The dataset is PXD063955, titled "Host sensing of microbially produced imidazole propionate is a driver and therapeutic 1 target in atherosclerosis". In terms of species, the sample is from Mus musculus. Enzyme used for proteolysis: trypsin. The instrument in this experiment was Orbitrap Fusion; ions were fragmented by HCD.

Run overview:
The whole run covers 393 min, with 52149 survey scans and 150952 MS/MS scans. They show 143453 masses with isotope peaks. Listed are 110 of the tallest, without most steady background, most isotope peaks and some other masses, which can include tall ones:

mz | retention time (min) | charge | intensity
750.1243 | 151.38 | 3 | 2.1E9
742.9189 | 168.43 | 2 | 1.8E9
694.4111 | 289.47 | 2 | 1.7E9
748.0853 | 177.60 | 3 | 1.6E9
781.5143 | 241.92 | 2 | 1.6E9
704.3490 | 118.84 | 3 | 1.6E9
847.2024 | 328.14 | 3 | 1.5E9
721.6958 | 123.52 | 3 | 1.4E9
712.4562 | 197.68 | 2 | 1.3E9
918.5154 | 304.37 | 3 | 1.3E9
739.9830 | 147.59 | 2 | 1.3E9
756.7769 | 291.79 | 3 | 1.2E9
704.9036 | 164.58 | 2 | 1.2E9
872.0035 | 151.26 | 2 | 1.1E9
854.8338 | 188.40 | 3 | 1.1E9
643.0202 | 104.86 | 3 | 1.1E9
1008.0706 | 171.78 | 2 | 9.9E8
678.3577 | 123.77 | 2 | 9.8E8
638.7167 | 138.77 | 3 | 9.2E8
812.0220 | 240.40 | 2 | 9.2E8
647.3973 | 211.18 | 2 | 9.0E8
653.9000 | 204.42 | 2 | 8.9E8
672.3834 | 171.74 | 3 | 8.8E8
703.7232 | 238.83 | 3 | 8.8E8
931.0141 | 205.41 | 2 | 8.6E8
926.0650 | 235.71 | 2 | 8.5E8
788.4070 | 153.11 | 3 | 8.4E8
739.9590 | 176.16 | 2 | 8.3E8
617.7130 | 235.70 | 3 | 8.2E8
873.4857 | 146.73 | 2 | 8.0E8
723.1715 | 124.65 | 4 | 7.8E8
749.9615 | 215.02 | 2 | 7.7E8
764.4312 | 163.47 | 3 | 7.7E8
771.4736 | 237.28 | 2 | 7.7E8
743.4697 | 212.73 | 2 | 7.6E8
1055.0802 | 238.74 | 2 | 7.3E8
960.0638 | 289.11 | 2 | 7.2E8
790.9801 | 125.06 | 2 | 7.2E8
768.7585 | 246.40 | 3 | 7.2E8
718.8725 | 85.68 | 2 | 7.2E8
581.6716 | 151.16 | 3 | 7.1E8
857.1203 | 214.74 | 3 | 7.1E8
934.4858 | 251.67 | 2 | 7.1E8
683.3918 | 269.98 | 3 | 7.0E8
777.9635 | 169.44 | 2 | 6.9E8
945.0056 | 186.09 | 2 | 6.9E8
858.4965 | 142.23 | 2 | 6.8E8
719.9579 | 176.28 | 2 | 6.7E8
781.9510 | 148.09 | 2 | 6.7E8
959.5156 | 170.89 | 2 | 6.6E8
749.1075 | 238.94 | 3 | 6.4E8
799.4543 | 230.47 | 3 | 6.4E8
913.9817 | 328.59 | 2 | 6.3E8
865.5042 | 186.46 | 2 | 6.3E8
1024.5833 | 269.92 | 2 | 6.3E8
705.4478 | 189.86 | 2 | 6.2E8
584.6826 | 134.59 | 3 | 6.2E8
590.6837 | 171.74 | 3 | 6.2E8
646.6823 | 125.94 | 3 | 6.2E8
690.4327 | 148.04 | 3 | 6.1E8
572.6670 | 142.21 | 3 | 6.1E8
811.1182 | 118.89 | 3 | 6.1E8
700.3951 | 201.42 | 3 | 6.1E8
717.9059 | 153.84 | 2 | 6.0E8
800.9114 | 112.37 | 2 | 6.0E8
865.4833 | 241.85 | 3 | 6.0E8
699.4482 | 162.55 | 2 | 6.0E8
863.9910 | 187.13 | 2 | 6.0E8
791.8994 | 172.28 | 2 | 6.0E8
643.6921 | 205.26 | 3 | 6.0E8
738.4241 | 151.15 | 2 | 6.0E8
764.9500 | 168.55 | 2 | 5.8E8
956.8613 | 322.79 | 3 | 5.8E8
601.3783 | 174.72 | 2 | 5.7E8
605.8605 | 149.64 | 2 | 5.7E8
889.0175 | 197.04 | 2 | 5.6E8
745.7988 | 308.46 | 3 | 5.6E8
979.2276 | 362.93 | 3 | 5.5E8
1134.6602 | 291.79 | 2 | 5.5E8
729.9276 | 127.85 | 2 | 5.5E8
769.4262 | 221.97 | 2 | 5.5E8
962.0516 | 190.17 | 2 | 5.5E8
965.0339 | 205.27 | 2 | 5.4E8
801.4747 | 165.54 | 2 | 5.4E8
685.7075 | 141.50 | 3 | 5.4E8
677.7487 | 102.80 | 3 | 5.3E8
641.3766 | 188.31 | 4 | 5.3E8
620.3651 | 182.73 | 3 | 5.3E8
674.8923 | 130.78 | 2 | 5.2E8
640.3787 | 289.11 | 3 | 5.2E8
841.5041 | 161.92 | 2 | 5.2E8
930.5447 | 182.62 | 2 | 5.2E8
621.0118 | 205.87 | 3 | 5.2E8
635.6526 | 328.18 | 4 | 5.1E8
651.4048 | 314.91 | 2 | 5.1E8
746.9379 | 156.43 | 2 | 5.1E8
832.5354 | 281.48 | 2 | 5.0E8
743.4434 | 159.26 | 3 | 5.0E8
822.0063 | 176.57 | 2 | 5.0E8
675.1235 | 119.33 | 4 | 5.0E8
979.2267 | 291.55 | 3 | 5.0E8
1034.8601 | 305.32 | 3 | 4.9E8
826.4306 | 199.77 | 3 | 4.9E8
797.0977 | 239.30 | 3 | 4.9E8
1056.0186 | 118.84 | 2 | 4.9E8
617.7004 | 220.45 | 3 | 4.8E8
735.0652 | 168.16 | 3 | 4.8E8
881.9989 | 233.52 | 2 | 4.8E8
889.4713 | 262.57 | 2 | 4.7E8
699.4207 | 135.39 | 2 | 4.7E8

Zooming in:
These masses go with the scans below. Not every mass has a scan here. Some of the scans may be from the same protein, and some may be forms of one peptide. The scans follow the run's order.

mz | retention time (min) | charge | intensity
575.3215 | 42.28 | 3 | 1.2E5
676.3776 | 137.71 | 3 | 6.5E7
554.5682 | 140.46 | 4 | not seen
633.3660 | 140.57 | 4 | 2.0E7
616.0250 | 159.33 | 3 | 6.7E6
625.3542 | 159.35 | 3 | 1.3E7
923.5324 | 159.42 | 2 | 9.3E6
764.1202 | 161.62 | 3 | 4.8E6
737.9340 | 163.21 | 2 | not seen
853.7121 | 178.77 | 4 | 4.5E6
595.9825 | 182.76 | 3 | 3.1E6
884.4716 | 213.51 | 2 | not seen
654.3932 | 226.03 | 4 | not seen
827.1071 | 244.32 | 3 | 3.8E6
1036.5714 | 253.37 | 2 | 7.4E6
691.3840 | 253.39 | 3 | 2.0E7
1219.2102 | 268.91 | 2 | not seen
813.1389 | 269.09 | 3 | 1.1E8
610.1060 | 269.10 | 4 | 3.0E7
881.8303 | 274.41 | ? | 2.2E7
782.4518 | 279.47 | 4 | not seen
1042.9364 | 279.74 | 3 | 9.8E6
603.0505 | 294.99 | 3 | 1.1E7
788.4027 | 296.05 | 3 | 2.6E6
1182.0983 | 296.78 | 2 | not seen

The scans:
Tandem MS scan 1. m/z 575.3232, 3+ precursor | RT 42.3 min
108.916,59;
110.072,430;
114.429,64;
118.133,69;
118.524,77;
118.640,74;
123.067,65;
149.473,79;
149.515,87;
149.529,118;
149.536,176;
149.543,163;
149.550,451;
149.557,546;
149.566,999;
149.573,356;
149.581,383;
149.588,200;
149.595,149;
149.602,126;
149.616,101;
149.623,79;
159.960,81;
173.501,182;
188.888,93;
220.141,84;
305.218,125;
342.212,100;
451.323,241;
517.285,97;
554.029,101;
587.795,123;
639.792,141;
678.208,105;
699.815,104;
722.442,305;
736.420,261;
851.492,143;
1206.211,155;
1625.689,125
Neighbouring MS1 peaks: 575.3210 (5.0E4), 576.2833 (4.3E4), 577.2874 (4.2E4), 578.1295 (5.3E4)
Ions assigned:
110.072 → imm(H)
305.218 → cleaved tag
451.323 → y_1
587.795 → b_9²⁺
722.442 → y_4
736.420 → b_5
851.492 → y_5
Best match: [TMTpro]-SVSASHEGDVK[TMTpro]
ID confidence: favoured
Other possibilities: none close
Source protein: Delta(14)-sterol reductase LBR (Lbr, Q3U9G9), if the peptide is right

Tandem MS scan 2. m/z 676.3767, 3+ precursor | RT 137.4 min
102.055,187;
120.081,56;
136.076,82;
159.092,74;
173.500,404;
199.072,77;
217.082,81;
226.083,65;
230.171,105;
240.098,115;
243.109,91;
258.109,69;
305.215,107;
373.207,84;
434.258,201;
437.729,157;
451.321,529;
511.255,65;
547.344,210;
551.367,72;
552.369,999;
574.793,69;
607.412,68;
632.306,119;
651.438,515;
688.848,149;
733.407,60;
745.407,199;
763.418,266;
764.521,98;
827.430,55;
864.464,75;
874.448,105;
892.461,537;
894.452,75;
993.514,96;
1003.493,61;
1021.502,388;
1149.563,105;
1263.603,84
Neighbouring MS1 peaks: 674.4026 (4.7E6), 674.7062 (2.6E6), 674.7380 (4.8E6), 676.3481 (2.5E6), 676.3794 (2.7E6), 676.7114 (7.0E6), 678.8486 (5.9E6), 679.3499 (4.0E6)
Ions assigned:
102.055 → imm(E)
199.072 → internal ES-H2O
217.082 → internal ES
240.098 → internal EQ-H2O
243.109 → internal QN
258.109 → internal EQ
305.215 → cleaved tag
434.258 → b_1
451.321 → y_1
547.344 → b_2
552.369 → y_2
651.438 → y_3
745.407 → b_4-H2O
763.418 → b_4
764.521 → y_4
864.464 → a_5
874.448 → b_5-H2O
892.461 → b_5
993.514 → a_6
1003.493 → b_6-H2O
1021.502 → b_6
1149.563 → b_7
1263.603 → b_8
Best match: [TMTpro]-EIESEEQNLVTK[TMTpro]
ID confidence: secure
Other possibilities: none close
Source protein: Delta(14)-sterol reductase LBR (Lbr, Q3U9G9)

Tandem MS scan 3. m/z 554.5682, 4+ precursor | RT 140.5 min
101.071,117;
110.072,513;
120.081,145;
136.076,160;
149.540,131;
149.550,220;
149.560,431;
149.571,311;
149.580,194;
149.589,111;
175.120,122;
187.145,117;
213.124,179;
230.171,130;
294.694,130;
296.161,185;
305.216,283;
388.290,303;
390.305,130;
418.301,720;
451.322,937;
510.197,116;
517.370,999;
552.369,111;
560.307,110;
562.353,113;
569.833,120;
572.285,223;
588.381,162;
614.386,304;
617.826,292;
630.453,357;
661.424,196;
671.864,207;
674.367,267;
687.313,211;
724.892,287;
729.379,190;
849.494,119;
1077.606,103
Ions assigned:
101.071 → imm(Q)
110.072 → imm(H)
120.081 → imm(F)
294.694 → y_2²⁺
305.216 → cleaved tag
390.305 → a_1
418.301 → b_1
451.322 → y_1
517.370 → b_2
569.833 → b_8²⁺
588.381 → y_2
630.453 → b_3
671.864 → y_9²⁺
729.379 → y_10²⁺
849.494 → y_4
1077.606 → y_6
Best match: [TMTpro]-LVLQN[Deamidated]GAHEVFNHK[TMTpro]
ID confidence: secure
Other possibilities: none close
Source protein: Quinone oxidoreductase (Cryz, P47199)

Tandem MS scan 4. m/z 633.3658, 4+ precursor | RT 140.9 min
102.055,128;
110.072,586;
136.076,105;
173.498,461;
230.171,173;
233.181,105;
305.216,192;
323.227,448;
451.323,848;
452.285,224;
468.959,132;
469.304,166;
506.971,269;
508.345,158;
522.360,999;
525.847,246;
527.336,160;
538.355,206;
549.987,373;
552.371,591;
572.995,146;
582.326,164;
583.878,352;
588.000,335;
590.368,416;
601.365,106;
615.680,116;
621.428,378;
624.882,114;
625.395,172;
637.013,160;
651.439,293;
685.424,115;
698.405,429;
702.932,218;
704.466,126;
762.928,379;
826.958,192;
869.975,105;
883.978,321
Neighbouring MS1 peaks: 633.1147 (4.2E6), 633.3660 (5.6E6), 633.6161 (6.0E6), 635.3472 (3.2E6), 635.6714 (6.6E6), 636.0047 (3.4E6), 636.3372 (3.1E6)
Against scan 2, this peptide measures about 503.33 Da heavier. Shared peaks include that scan's y_1, y_2 and y_3.
Ions assigned:
102.055 → imm(E)
305.216 → cleaved tag
451.323 → y_1
469.304 → b_3²⁺
525.847 → b_4²⁺
552.371 → y_2
590.368 → b_5²⁺
624.882 → b_6-H2O²⁺
651.439 → y_3
698.405 → b_7²⁺
762.928 → b_8²⁺
826.958 → b_9²⁺
883.978 → b_10²⁺
Best match: [TMTpro]-AK[TMTpro]EIESEEQNLVTK[TMTpro]
ID confidence: probable
Other possibilities: none close
Source protein: Delta(14)-sterol reductase LBR (Lbr, Q3U9G9)

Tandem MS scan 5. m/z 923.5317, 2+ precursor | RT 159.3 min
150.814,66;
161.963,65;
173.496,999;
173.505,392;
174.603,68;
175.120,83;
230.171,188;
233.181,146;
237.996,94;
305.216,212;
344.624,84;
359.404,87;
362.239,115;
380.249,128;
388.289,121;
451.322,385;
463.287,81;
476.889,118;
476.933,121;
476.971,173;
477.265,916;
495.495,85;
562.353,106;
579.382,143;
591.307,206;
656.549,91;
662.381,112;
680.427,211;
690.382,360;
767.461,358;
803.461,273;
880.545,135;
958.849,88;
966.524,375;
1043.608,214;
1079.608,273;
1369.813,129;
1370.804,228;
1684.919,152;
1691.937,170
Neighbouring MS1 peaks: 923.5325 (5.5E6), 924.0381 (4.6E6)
Ions assigned:
305.216 → cleaved tag
362.239 → b_1
451.322 → y_1
477.265 → b_2
562.353 → y_2-NH3
579.382 → y_2
591.307 → b_3
662.381 → a_4
680.427 → y_3
690.382 → b_4
767.461 → y_4
803.461 → b_5
880.545 → y_5
966.524 → b_6
1043.608 → y_6
1079.608 → b_7
1369.813 → y_9
Best match: [TMTpro]-GN[Deamidated]NVLYISTQK[TMTpro]
ID confidence: secure
Other possibilities: none close
Source protein: U6 snRNA-associated Sm-like protein LSm6 (Lsm6, P62313)

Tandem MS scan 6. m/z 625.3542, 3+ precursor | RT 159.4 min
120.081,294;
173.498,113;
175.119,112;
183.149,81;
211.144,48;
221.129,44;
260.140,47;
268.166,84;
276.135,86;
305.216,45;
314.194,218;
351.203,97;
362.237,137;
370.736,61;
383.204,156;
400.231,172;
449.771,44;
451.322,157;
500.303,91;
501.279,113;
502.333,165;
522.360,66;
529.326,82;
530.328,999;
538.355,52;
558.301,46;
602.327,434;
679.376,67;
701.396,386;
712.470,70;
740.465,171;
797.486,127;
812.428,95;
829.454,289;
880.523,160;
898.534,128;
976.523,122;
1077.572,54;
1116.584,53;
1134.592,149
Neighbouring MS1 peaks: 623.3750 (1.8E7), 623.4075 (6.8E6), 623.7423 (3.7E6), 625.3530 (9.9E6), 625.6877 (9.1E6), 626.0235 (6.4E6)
Ions assigned:
120.081 → imm(F)
175.119 → y_1
183.149 → internal PL-CO
211.144 → internal PL
268.166 → internal PLG
276.135 → internal FQ
305.216 → cleaved tag
351.203 → y_6²⁺
362.237 → b_1
383.204 → y_3-NH3
400.231 → y_3
501.279 → y_4
502.333 → a_3
530.328 → b_3
602.327 → y_5
701.396 → y_6
712.470 → a_5
740.465 → b_5
797.486 → b_6
812.428 → y_7-NH3
829.454 → y_7
880.523 → b_7-H2O
898.534 → b_7
976.523 → y_8
1077.572 → y_9
1116.584 → y_10-H2O
1134.592 → y_10
Best match: [TMTpro]-GPAPLGTFQVTTPQR
ID confidence: secure
Other possibilities: none close
Source protein: Delta(14)-sterol reductase LBR (Lbr, Q3U9G9)

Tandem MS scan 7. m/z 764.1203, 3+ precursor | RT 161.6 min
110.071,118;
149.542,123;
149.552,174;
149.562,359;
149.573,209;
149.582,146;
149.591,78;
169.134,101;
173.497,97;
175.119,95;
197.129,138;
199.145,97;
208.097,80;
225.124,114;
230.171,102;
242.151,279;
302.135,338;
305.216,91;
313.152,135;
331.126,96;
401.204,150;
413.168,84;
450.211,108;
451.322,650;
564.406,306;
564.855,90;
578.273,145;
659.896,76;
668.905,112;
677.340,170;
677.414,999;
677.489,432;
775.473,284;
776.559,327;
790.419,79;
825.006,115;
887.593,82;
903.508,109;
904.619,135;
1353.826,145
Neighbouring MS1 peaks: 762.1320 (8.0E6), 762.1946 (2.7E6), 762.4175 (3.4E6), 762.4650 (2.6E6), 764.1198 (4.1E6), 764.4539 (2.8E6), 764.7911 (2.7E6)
Ions assigned:
110.071 → imm(H)
169.134 → internal VP-CO
197.129 → internal VP
199.145 → internal VV
225.124 → b_2-NH3
242.151 → b_2
302.135 → internal SDV
305.216 → cleaved tag
313.152 → internal PQS
331.126 → internal QSD
401.204 → internal SDVV
450.211 → internal PQSH
451.322 → y_1
564.406 → y_2
564.855 → y_7²⁺
578.273 → internal PQSHQ
668.905 → y_9-NH3²⁺
677.340 → internal PQSHQV
677.414 → y_9²⁺
677.489 → y_3
775.473 → y_11²⁺
776.559 → y_4
825.006 → y_12²⁺
887.593 → y_5-NH3
904.619 → y_5
1353.826 → y_9
Best match: LQSDVVVPVPQSHQVLIK[TMTpro]
ID confidence: secure
Other possibilities: none close
Source protein: Quinone oxidoreductase (Cryz, P47199)

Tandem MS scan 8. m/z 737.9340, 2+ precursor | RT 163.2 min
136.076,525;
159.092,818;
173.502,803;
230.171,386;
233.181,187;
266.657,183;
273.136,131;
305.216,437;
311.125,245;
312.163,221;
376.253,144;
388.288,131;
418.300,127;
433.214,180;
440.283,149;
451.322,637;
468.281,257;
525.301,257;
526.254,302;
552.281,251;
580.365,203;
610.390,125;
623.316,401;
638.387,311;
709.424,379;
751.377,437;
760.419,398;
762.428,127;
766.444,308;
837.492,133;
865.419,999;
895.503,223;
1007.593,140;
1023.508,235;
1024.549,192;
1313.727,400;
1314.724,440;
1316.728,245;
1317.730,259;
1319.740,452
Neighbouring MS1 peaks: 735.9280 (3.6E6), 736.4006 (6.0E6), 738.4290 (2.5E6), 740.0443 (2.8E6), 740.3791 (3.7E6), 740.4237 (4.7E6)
Ions assigned:
136.076 → imm(Y)
159.092 → imm(W)
305.216 → cleaved tag
440.283 → a_1
451.322 → y_1
468.281 → b_1
525.301 → b_2
580.365 → y_2
610.390 → a_3
638.387 → b_3
709.424 → b_4
766.444 → y_3
895.503 → b_5
1007.593 → y_6
1024.549 → b_6
Best match: [TMTpro]-YGLAWEK[TMTpro]
ID confidence: secure
Other possibilities: none close
Source protein: Delta(14)-sterol reductase LBR (Lbr, Q3U9G9)

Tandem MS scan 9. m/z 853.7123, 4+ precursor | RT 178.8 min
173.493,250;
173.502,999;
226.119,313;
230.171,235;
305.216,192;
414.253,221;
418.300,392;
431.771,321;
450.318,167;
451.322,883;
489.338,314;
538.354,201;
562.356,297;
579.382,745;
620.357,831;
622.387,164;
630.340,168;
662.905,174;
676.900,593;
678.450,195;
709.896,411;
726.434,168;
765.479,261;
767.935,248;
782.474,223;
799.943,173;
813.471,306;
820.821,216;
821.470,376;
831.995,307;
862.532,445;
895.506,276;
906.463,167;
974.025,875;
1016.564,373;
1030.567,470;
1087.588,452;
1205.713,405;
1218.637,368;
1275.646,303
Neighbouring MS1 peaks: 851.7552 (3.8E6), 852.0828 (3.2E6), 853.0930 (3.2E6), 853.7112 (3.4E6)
Ions assigned:
305.216 → cleaved tag
418.300 → b_1
431.771 → y_5²⁺
451.322 → y_1
489.338 → b_2
562.356 → y_2-NH3
579.382 → y_2
678.450 → y_3
709.896 → b_11²⁺
765.479 → y_4
862.532 → y_5
974.025 → b_17²⁺
1030.567 → b_18²⁺
1087.588 → b_19²⁺
1218.637 → b_21²⁺
1275.646 → b_22²⁺
Best match: [TMTpro]-LAPASTMASQRPVSSTGINFDNPSVQK[TMTpro]
ID confidence: probable
Other possibilities: none close
Source protein: Nuclear receptor coactivator 5 (Ncoa5, Q91W39)

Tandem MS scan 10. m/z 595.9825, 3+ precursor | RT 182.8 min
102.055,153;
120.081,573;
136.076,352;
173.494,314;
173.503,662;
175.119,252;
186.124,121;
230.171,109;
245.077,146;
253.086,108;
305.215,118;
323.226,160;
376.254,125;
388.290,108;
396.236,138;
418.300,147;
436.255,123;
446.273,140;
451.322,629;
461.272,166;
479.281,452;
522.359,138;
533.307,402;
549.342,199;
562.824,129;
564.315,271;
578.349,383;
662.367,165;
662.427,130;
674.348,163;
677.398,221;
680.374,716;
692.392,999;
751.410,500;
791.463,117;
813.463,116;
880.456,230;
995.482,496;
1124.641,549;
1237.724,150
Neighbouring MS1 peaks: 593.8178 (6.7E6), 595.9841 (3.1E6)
Ions assigned:
102.055 → imm(E)
120.081 → imm(F)
175.119 → y_1
245.077 → internal DE
305.215 → cleaved tag
446.273 → y_4
461.272 → b_2-H2O
479.281 → b_2
533.307 → y_5
578.349 → b_3
662.367 → y_6-H2O
680.374 → y_6
692.392 → b_4
751.410 → y_7
791.463 → b_5
880.456 → y_8
995.482 → y_9
Best match: [TMTpro]-SSVNVDEAFSSLAR
ID confidence: secure
Other possibilities: none close
Source protein: Ras-related protein Rab-13 (Rab13, Q9DD03)

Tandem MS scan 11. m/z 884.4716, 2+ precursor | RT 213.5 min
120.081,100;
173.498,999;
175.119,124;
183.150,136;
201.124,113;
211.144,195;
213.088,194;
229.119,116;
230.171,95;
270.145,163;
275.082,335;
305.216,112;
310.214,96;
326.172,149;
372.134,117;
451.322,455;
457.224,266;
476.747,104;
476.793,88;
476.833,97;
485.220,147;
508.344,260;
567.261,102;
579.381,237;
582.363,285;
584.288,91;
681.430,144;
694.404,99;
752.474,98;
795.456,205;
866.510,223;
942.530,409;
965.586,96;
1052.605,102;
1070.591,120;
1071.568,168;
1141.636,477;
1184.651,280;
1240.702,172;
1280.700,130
Ions assigned:
120.081 → imm(F)
275.082 → b_2
305.216 → cleaved tag
310.214 → internal PLV
372.134 → b_3
451.322 → y_1
457.224 → a_4
485.220 → b_4
508.344 → y_2
567.261 → b_5-NH3
579.381 → y_3
584.288 → b_5
694.404 → y_4
795.456 → y_5
942.530 → y_6
1071.568 → y_7
1184.651 → y_8
Best match: C[Carbamidomethyl]NPLVLEFTDAGK[TMTpro]
ID confidence: secure
Other possibilities: none close
Source protein: MLV-related proviral Env polyprotein (P10404)

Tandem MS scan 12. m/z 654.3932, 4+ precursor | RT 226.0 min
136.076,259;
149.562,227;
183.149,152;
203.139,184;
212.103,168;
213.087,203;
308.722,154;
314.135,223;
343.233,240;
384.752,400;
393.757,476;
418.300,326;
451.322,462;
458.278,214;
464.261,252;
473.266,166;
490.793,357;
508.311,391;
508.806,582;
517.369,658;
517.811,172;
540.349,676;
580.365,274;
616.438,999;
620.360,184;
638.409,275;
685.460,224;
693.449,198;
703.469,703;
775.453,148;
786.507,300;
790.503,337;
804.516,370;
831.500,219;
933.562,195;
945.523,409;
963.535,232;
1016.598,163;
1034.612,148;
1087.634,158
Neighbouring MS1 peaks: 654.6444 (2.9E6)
Ions assigned:
136.076 → imm(Y)
451.322 → y_1
540.349 → b_4²⁺
580.365 → y_2
638.409 → b_6²⁺
693.449 → y_3
790.503 → y_4
831.500 → b_10²⁺
Best match: [TMTpro]-GWVK[TMTpro]PVIGSEYPLEK[TMTpro]
ID confidence: secure
Other possibilities: none close
Source protein: Quinone oxidoreductase (Cryz, P47199)

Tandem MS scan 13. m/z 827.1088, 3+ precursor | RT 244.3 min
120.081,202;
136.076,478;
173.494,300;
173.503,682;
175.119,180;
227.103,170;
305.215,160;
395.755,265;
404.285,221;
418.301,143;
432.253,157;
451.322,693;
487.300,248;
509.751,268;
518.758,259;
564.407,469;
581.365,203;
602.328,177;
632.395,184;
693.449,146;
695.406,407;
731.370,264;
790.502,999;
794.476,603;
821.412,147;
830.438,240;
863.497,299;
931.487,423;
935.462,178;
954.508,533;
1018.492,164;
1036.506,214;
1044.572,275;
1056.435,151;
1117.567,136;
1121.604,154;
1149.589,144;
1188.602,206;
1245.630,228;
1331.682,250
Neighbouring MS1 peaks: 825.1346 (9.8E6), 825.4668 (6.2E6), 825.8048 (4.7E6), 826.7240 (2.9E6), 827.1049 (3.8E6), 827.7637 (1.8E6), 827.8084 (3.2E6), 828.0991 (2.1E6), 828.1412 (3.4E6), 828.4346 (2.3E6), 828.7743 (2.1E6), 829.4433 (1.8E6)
Ions assigned:
136.076 → imm(Y)
227.103 → internal PE
305.215 → cleaved tag
395.755 → y_4²⁺
418.301 → b_1
451.322 → y_1
564.407 → y_2
581.365 → b_2
693.449 → y_3
695.406 → b_4
790.502 → y_4
794.476 → b_5
954.508 → b_6
1117.567 → b_7
1121.604 → y_7
1188.602 → b_8
1245.630 → b_9
Best match: [TMTpro]-LYGGVC[Carbamidomethyl]YAGIDTDPELK[TMTpro]
ID confidence: secure
Other possibilities: none close
Source protein: Cytoplasmic polyadenylation element-binding protein 2 (Cpeb2, Q812E0) (or a close relative)

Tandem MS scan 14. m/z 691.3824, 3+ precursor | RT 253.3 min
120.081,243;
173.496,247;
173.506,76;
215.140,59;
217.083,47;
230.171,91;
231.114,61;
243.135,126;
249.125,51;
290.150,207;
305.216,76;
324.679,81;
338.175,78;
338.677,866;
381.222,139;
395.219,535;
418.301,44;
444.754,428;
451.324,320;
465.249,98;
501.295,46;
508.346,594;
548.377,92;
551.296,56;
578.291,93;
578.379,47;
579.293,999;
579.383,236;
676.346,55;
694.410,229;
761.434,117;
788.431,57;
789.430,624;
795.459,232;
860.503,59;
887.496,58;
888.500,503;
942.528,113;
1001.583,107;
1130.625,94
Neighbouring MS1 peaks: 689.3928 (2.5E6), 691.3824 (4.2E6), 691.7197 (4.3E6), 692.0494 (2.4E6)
Against scan 11, the neutral mass is about 304.20 Da heavier. Recurring here: scan 11's y_1, y_2, y_3, y_4, y_5 and y_6. Shifted by that mass: scan 11's b_2 to 579.293, b_3 to 676.346, b_4 to 789.430, b_5 to 888.500.
Ions assigned:
120.081 → imm(F)
215.140 → internal LE-CO
217.083 → internal TD
231.114 → internal FT-H2O
243.135 → internal LE
249.125 → internal FT
305.216 → cleaved tag
451.324 → y_1
465.249 → b_1
508.346 → y_2
551.296 → a_2
579.293 → b_2
579.383 → y_3
676.346 → b_3
694.410 → y_4
761.434 → a_4
789.430 → b_4
795.459 → y_5
860.503 → a_5
888.500 → b_5
942.528 → y_6
1001.583 → b_6
1130.625 → b_7
Best match: [TMTpro]-C[Carbamidomethyl]NPLVLEFTDAGK[TMTpro]
ID confidence: secure
Other possibilities: none close
Source protein: MLV-related proviral Env polyprotein (P10404)

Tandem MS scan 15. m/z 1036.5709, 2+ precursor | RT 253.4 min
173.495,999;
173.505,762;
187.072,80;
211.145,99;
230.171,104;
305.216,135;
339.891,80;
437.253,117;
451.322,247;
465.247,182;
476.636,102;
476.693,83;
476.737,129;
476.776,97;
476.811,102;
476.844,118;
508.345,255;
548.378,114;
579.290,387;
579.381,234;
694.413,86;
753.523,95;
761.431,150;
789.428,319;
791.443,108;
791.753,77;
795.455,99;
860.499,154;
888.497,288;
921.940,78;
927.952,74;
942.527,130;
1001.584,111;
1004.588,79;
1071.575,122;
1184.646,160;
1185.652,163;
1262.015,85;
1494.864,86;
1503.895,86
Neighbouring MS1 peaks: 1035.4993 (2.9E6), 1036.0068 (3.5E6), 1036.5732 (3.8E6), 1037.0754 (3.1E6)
Same neutral mass as scan 14, in a different charge state and at about the same time. Recurring here: that scan's b_5, b_6, y_1, y_2, y_3, y_4, y_5 and y_6.
Ions assigned:
305.216 → cleaved tag
437.253 → a_1
451.322 → y_1
465.247 → b_1
508.345 → y_2
579.290 → b_2
579.381 → y_3
694.413 → y_4
761.431 → a_4
789.428 → b_4
795.455 → y_5
860.499 → a_5
888.497 → b_5
942.527 → y_6
1001.584 → b_6
1071.575 → y_7
1184.646 → y_8
1185.652 → y_8 13C
Best match: [TMTpro]-C[Carbamidomethyl]NPLVLEFTDAGK[TMTpro]
ID confidence: secure
Other possibilities: none close
Source protein: MLV-related proviral Env polyprotein (P10404)

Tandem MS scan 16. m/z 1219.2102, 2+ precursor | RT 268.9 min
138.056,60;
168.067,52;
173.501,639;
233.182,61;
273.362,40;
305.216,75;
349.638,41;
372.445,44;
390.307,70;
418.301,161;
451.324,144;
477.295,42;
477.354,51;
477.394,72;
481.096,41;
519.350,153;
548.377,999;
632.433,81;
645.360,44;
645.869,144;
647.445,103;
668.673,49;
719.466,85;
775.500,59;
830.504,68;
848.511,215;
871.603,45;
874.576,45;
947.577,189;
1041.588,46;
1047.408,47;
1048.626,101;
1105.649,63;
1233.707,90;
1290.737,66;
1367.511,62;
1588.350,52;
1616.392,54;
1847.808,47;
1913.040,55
Ions assigned:
305.216 → cleaved tag
390.307 → a_1
418.301 → b_1
451.324 → y_1
519.350 → b_2
548.377 → y_2
632.433 → b_3
647.445 → y_3
719.466 → b_4
775.500 → y_5
830.504 → b_5-H2O
848.511 → b_5
874.576 → y_6
947.577 → b_6
1048.626 → b_7
1105.649 → b_8
1233.707 → b_9
1290.737 → b_10
Best match: [TMTpro]-LTLSEVTGQGLC[Carbamidomethyl]VGAVPK[TMTpro]
ID confidence: secure
Other possibilities: none close
Source protein: MLV-related proviral Env polyprotein (P10404)

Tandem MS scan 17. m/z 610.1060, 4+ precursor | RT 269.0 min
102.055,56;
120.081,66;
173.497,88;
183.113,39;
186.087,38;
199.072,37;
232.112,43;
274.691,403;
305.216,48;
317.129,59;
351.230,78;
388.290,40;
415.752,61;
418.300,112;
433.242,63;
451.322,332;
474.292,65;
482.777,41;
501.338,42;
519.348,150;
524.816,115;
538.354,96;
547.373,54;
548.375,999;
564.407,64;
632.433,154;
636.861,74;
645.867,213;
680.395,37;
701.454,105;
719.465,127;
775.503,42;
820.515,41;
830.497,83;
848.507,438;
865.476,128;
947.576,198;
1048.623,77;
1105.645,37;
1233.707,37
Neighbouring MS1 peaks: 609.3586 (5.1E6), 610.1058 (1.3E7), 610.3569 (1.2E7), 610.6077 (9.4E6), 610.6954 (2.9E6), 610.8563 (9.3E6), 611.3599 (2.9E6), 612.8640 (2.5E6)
The same neutral mass as scan 16, at another charge and at about the same time. Recurring here: scan 16's b_5, b_6, b_7, b_8, b_9, y_1, y_2 and y_5.
Ions assigned:
102.055 → imm(E)
186.087 → internal GQ
274.691 → y_2²⁺
305.216 → cleaved tag
317.129 → internal C[Carbamidomethyl]VG
351.230 → y_4-NH3²⁺
418.300 → b_1
451.322 → y_1
501.338 → b_2-H2O
519.348 → b_2
548.375 → y_2
632.433 → b_3
701.454 → b_4-H2O
719.465 → b_4
775.503 → y_5
820.515 → a_5
830.497 → b_5-H2O
848.507 → b_5
947.576 → b_6
1048.623 → b_7
1105.645 → b_8
1233.707 → b_9
Best match: [TMTpro]-LTLSEVTGQGLC[Carbamidomethyl]VGAVPK[TMTpro]
ID confidence: secure
Other possibilities: none close
Source protein: MLV-related proviral Env polyprotein (P10404)

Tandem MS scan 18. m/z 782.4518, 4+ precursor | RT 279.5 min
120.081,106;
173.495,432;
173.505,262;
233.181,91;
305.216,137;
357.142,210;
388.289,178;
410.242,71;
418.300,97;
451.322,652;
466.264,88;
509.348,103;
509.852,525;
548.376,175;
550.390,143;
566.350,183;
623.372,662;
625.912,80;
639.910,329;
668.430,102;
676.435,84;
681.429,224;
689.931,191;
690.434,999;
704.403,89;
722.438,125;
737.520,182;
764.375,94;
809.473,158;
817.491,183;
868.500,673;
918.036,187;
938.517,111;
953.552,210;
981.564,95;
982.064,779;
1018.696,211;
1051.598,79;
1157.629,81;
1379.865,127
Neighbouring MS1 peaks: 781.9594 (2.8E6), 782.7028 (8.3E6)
Ions assigned:
305.216 → cleaved tag
357.142 → internal PGSD
451.322 → y_1
509.852 → b_4²⁺
566.350 → y_2
623.372 → y_3
639.910 → b_6²⁺
681.429 → b_7-H2O²⁺
690.434 → b_7²⁺
722.438 → y_4
737.520 → b_1
809.473 → y_5
868.500 → b_11²⁺
918.036 → b_12²⁺
938.517 → y_6
953.552 → b_13²⁺
982.064 → b_14²⁺
1018.696 → b_4
1051.598 → y_7
1379.865 → b_7
Best match: [TMTpro]-K[TMTpro]PALPYTPGSDVAGIIESVGDK[TMTpro]
ID confidence: secure
Other possibilities: none close
Source protein: Quinone oxidoreductase (Cryz, P47199)

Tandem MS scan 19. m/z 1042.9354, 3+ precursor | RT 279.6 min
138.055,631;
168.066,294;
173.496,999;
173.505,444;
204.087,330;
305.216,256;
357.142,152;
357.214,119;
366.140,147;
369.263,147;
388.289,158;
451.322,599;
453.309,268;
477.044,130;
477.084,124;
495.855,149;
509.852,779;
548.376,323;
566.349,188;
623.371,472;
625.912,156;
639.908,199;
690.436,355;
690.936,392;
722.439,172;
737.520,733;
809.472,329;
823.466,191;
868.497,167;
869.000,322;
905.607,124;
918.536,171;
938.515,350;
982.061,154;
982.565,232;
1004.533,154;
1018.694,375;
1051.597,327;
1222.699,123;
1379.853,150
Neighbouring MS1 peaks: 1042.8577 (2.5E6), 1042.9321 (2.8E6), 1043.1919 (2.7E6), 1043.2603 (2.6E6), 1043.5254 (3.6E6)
Same neutral mass as scan 18, at another charge and at about the same time. The peaks in common include that scan's b_14²⁺, y_1, y_2, y_3, y_4, y_5, y_6 and y_7.
Ions assigned:
305.216 → cleaved tag
357.142 → internal PGSD
369.263 → b_1²⁺
451.322 → y_1
453.309 → b_3²⁺
509.852 → b_4²⁺
566.349 → y_2
623.371 → y_3
639.908 → b_6²⁺
690.436 → b_7²⁺
690.936 → b_7²⁺ 13C
722.439 → y_4
737.520 → b_1
809.472 → y_5
868.497 → b_11²⁺
869.000 → b_11²⁺ 13C
905.607 → b_3
938.515 → y_6
982.061 → b_14²⁺
982.565 → b_14²⁺ 13C
1018.694 → b_4
1051.597 → y_7
1379.853 → b_7
Best match: [TMTpro]-K[TMTpro]PALPYTPGSDVAGIIESVGDK[TMTpro]
ID confidence: secure
Other possibilities: none close
Source protein: Quinone oxidoreductase (Cryz, P47199)

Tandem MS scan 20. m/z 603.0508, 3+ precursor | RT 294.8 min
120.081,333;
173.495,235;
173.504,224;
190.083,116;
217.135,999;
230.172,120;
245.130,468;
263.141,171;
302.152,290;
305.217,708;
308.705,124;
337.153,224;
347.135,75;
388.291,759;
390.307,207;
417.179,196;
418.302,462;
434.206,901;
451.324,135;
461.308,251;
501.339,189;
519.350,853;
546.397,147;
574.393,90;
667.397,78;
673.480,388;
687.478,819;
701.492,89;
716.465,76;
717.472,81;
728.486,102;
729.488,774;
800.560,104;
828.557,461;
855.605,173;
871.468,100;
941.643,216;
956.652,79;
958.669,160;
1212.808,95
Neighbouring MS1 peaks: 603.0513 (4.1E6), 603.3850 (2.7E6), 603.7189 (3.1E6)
Ions assigned:
120.081 → imm(F)
190.083 → y_2
217.135 → internal PF-CO
245.130 → internal PF
302.152 → internal PFG
305.217 → cleaved tag
337.153 → y_3
390.307 → a_1
417.179 → y_4-NH3
418.302 → b_1
434.206 → y_4
501.339 → b_2-H2O
519.350 → b_2
546.397 → internal LK[TMTpro]
687.478 → b_7²⁺
701.492 → a_4
729.488 → b_4
800.560 → a_5
828.557 → b_5
855.605 → internal PLVLK[TMTpro]
941.643 → b_6
Best match: [TMTpro]-LTPLVLK[TMTpro]PFGN
ID confidence: secure
Other possibilities: none close
Source protein: Delta(14)-sterol reductase LBR (Lbr, Q3U9G9)

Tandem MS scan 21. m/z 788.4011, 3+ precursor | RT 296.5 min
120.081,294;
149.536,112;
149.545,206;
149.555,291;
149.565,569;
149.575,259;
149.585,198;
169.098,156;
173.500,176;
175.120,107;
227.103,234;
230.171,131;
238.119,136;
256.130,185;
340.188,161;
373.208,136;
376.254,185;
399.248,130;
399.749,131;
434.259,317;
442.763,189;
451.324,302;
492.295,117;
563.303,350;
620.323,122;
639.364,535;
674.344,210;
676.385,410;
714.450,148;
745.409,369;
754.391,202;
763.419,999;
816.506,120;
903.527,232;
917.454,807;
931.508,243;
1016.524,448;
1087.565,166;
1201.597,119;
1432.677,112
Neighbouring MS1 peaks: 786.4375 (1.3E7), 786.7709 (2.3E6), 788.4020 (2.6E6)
Ions assigned:
120.081 → imm(F)
169.098 → internal PA
175.120 → y_1
238.119 → internal SPA-H2O
256.130 → internal SPA
434.259 → b_1
492.295 → y_4
563.303 → b_2
639.364 → y_5
676.385 → b_3
745.409 → b_4-H2O
754.391 → y_6
763.419 → b_4
917.454 → y_7
931.508 → b_6
1016.524 → y_8
1087.565 → y_9
1201.597 → y_10
Best match: [TMTpro]-EELSPASSGNAVYDFFIGR
ID confidence: secure
Other possibilities: none close
Source protein: Delta(14)-sterol reductase LBR (Lbr, Q3U9G9)

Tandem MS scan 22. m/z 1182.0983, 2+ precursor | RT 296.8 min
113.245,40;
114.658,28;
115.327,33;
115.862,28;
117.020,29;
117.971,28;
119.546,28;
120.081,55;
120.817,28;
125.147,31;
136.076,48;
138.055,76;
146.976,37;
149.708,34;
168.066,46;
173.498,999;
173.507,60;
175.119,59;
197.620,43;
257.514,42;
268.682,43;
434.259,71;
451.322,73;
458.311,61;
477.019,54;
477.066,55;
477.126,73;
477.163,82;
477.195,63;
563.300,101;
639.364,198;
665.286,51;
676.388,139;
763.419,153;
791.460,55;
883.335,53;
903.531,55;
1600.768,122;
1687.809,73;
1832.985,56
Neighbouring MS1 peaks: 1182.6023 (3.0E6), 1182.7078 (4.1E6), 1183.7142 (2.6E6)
The same neutral mass as scan 21, in a different charge state and at about the same time. The peaks in common include that scan's b_1, b_2, b_3, b_4, y_1 and y_5.
Ions assigned:
120.081 → imm(F)
136.076 → imm(Y)
175.119 → y_1
434.259 → b_1
563.300 → b_2
639.364 → y_5
676.388 → b_3
763.419 → b_4
1600.768 → y_15
1687.809 → y_16
Best match: [TMTpro]-EELSPASSGNAVYDFFIGR
ID confidence: probable
Other possibilities: none close
Source protein: Delta(14)-sterol reductase LBR (Lbr, Q3U9G9)

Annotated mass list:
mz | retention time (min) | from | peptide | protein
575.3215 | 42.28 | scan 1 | [TMTpro]-SVSASHEGDVK[TMTpro] (uncertain) | Lbr, if the peptide is right
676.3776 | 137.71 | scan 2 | [TMTpro]-EIESEEQNLVTK[TMTpro] | Lbr
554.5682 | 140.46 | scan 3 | [TMTpro]-LVLQN[Deamidated]GAHEVFNHK[TMTpro] | Cryz
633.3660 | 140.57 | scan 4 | [TMTpro]-AK[TMTpro]EIESEEQNLVTK[TMTpro] | Lbr
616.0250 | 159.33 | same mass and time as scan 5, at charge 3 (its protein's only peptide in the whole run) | [TMTpro]-GN[Deamidated]NVLYISTQK[TMTpro] | Lsm6 (rests on one peptide)
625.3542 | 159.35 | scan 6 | [TMTpro]-GPAPLGTFQVTTPQR | Lbr
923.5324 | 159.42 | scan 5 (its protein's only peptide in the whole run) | [TMTpro]-GN[Deamidated]NVLYISTQK[TMTpro] | Lsm6 (rests on one peptide)
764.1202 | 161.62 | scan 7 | LQSDVVVPVPQSHQVLIK[TMTpro] | Cryz
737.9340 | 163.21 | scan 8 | [TMTpro]-YGLAWEK[TMTpro] | Lbr
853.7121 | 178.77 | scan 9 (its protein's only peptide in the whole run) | [TMTpro]-LAPASTMASQRPVSSTGINFDNPSVQK[TMTpro] | Ncoa5 (rests on one peptide)
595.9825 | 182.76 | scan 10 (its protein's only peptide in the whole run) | [TMTpro]-SSVNVDEAFSSLAR | Rab13 (rests on one peptide)
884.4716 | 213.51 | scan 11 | C[Carbamidomethyl]NPLVLEFTDAGK[TMTpro] | MLV-related proviral Env polyprotein (P10404)
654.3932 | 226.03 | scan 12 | [TMTpro]-GWVK[TMTpro]PVIGSEYPLEK[TMTpro] | Cryz
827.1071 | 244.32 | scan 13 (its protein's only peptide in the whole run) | [TMTpro]-LYGGVC[Carbamidomethyl]YAGIDTDPELK[TMTpro] | Cpeb2 (or a close relative) (rests on one peptide)
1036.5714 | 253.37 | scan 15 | [TMTpro]-C[Carbamidomethyl]NPLVLEFTDAGK[TMTpro] | MLV-related proviral Env polyprotein (P10404)
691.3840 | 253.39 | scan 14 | [TMTpro]-C[Carbamidomethyl]NPLVLEFTDAGK[TMTpro] | MLV-related proviral Env polyprotein (P10404)
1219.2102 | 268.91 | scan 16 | [TMTpro]-LTLSEVTGQGLC[Carbamidomethyl]VGAVPK[TMTpro] | MLV-related proviral Env polyprotein (P10404)
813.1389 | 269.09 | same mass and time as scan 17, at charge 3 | [TMTpro]-LTLSEVTGQGLC[Carbamidomethyl]VGAVPK[TMTpro] | MLV-related proviral Env polyprotein (P10404)
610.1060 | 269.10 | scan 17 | [TMTpro]-LTLSEVTGQGLC[Carbamidomethyl]VGAVPK[TMTpro] | MLV-related proviral Env polyprotein (P10404)
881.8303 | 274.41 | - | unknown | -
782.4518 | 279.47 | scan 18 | [TMTpro]-K[TMTpro]PALPYTPGSDVAGIIESVGDK[TMTpro] | Cryz
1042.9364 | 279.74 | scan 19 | [TMTpro]-K[TMTpro]PALPYTPGSDVAGIIESVGDK[TMTpro] | Cryz
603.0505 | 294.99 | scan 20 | [TMTpro]-LTPLVLK[TMTpro]PFGN | Lbr
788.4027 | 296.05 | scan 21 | [TMTpro]-EELSPASSGNAVYDFFIGR | Lbr
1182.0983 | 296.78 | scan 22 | [TMTpro]-EELSPASSGNAVYDFFIGR | Lbr

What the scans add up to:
- Scans 2, 4, 6, 8, 20, 21 and 22: 6 peptides of Delta(14)-sterol reductase LBR (Lbr, Q3U9G9). These scans cover residues 127-137, 187-215, 365-383 and 606-612 of its 626 residues. Scan 1 may belong here too.
- Scans 3, 7, 12, 18 and 19: 4 peptides of Quinone oxidoreductase (Cryz, P47199). These scans cover residues 24-41, 62-83, 188-201 and 295-309 of its 331 residues.
- Scans 11, 14, 15, 16 and 17: 2 peptides of MLV-related proviral Env polyprotein (P10404). These scans cover residues 181-193 and 345-362 of its 641 residues.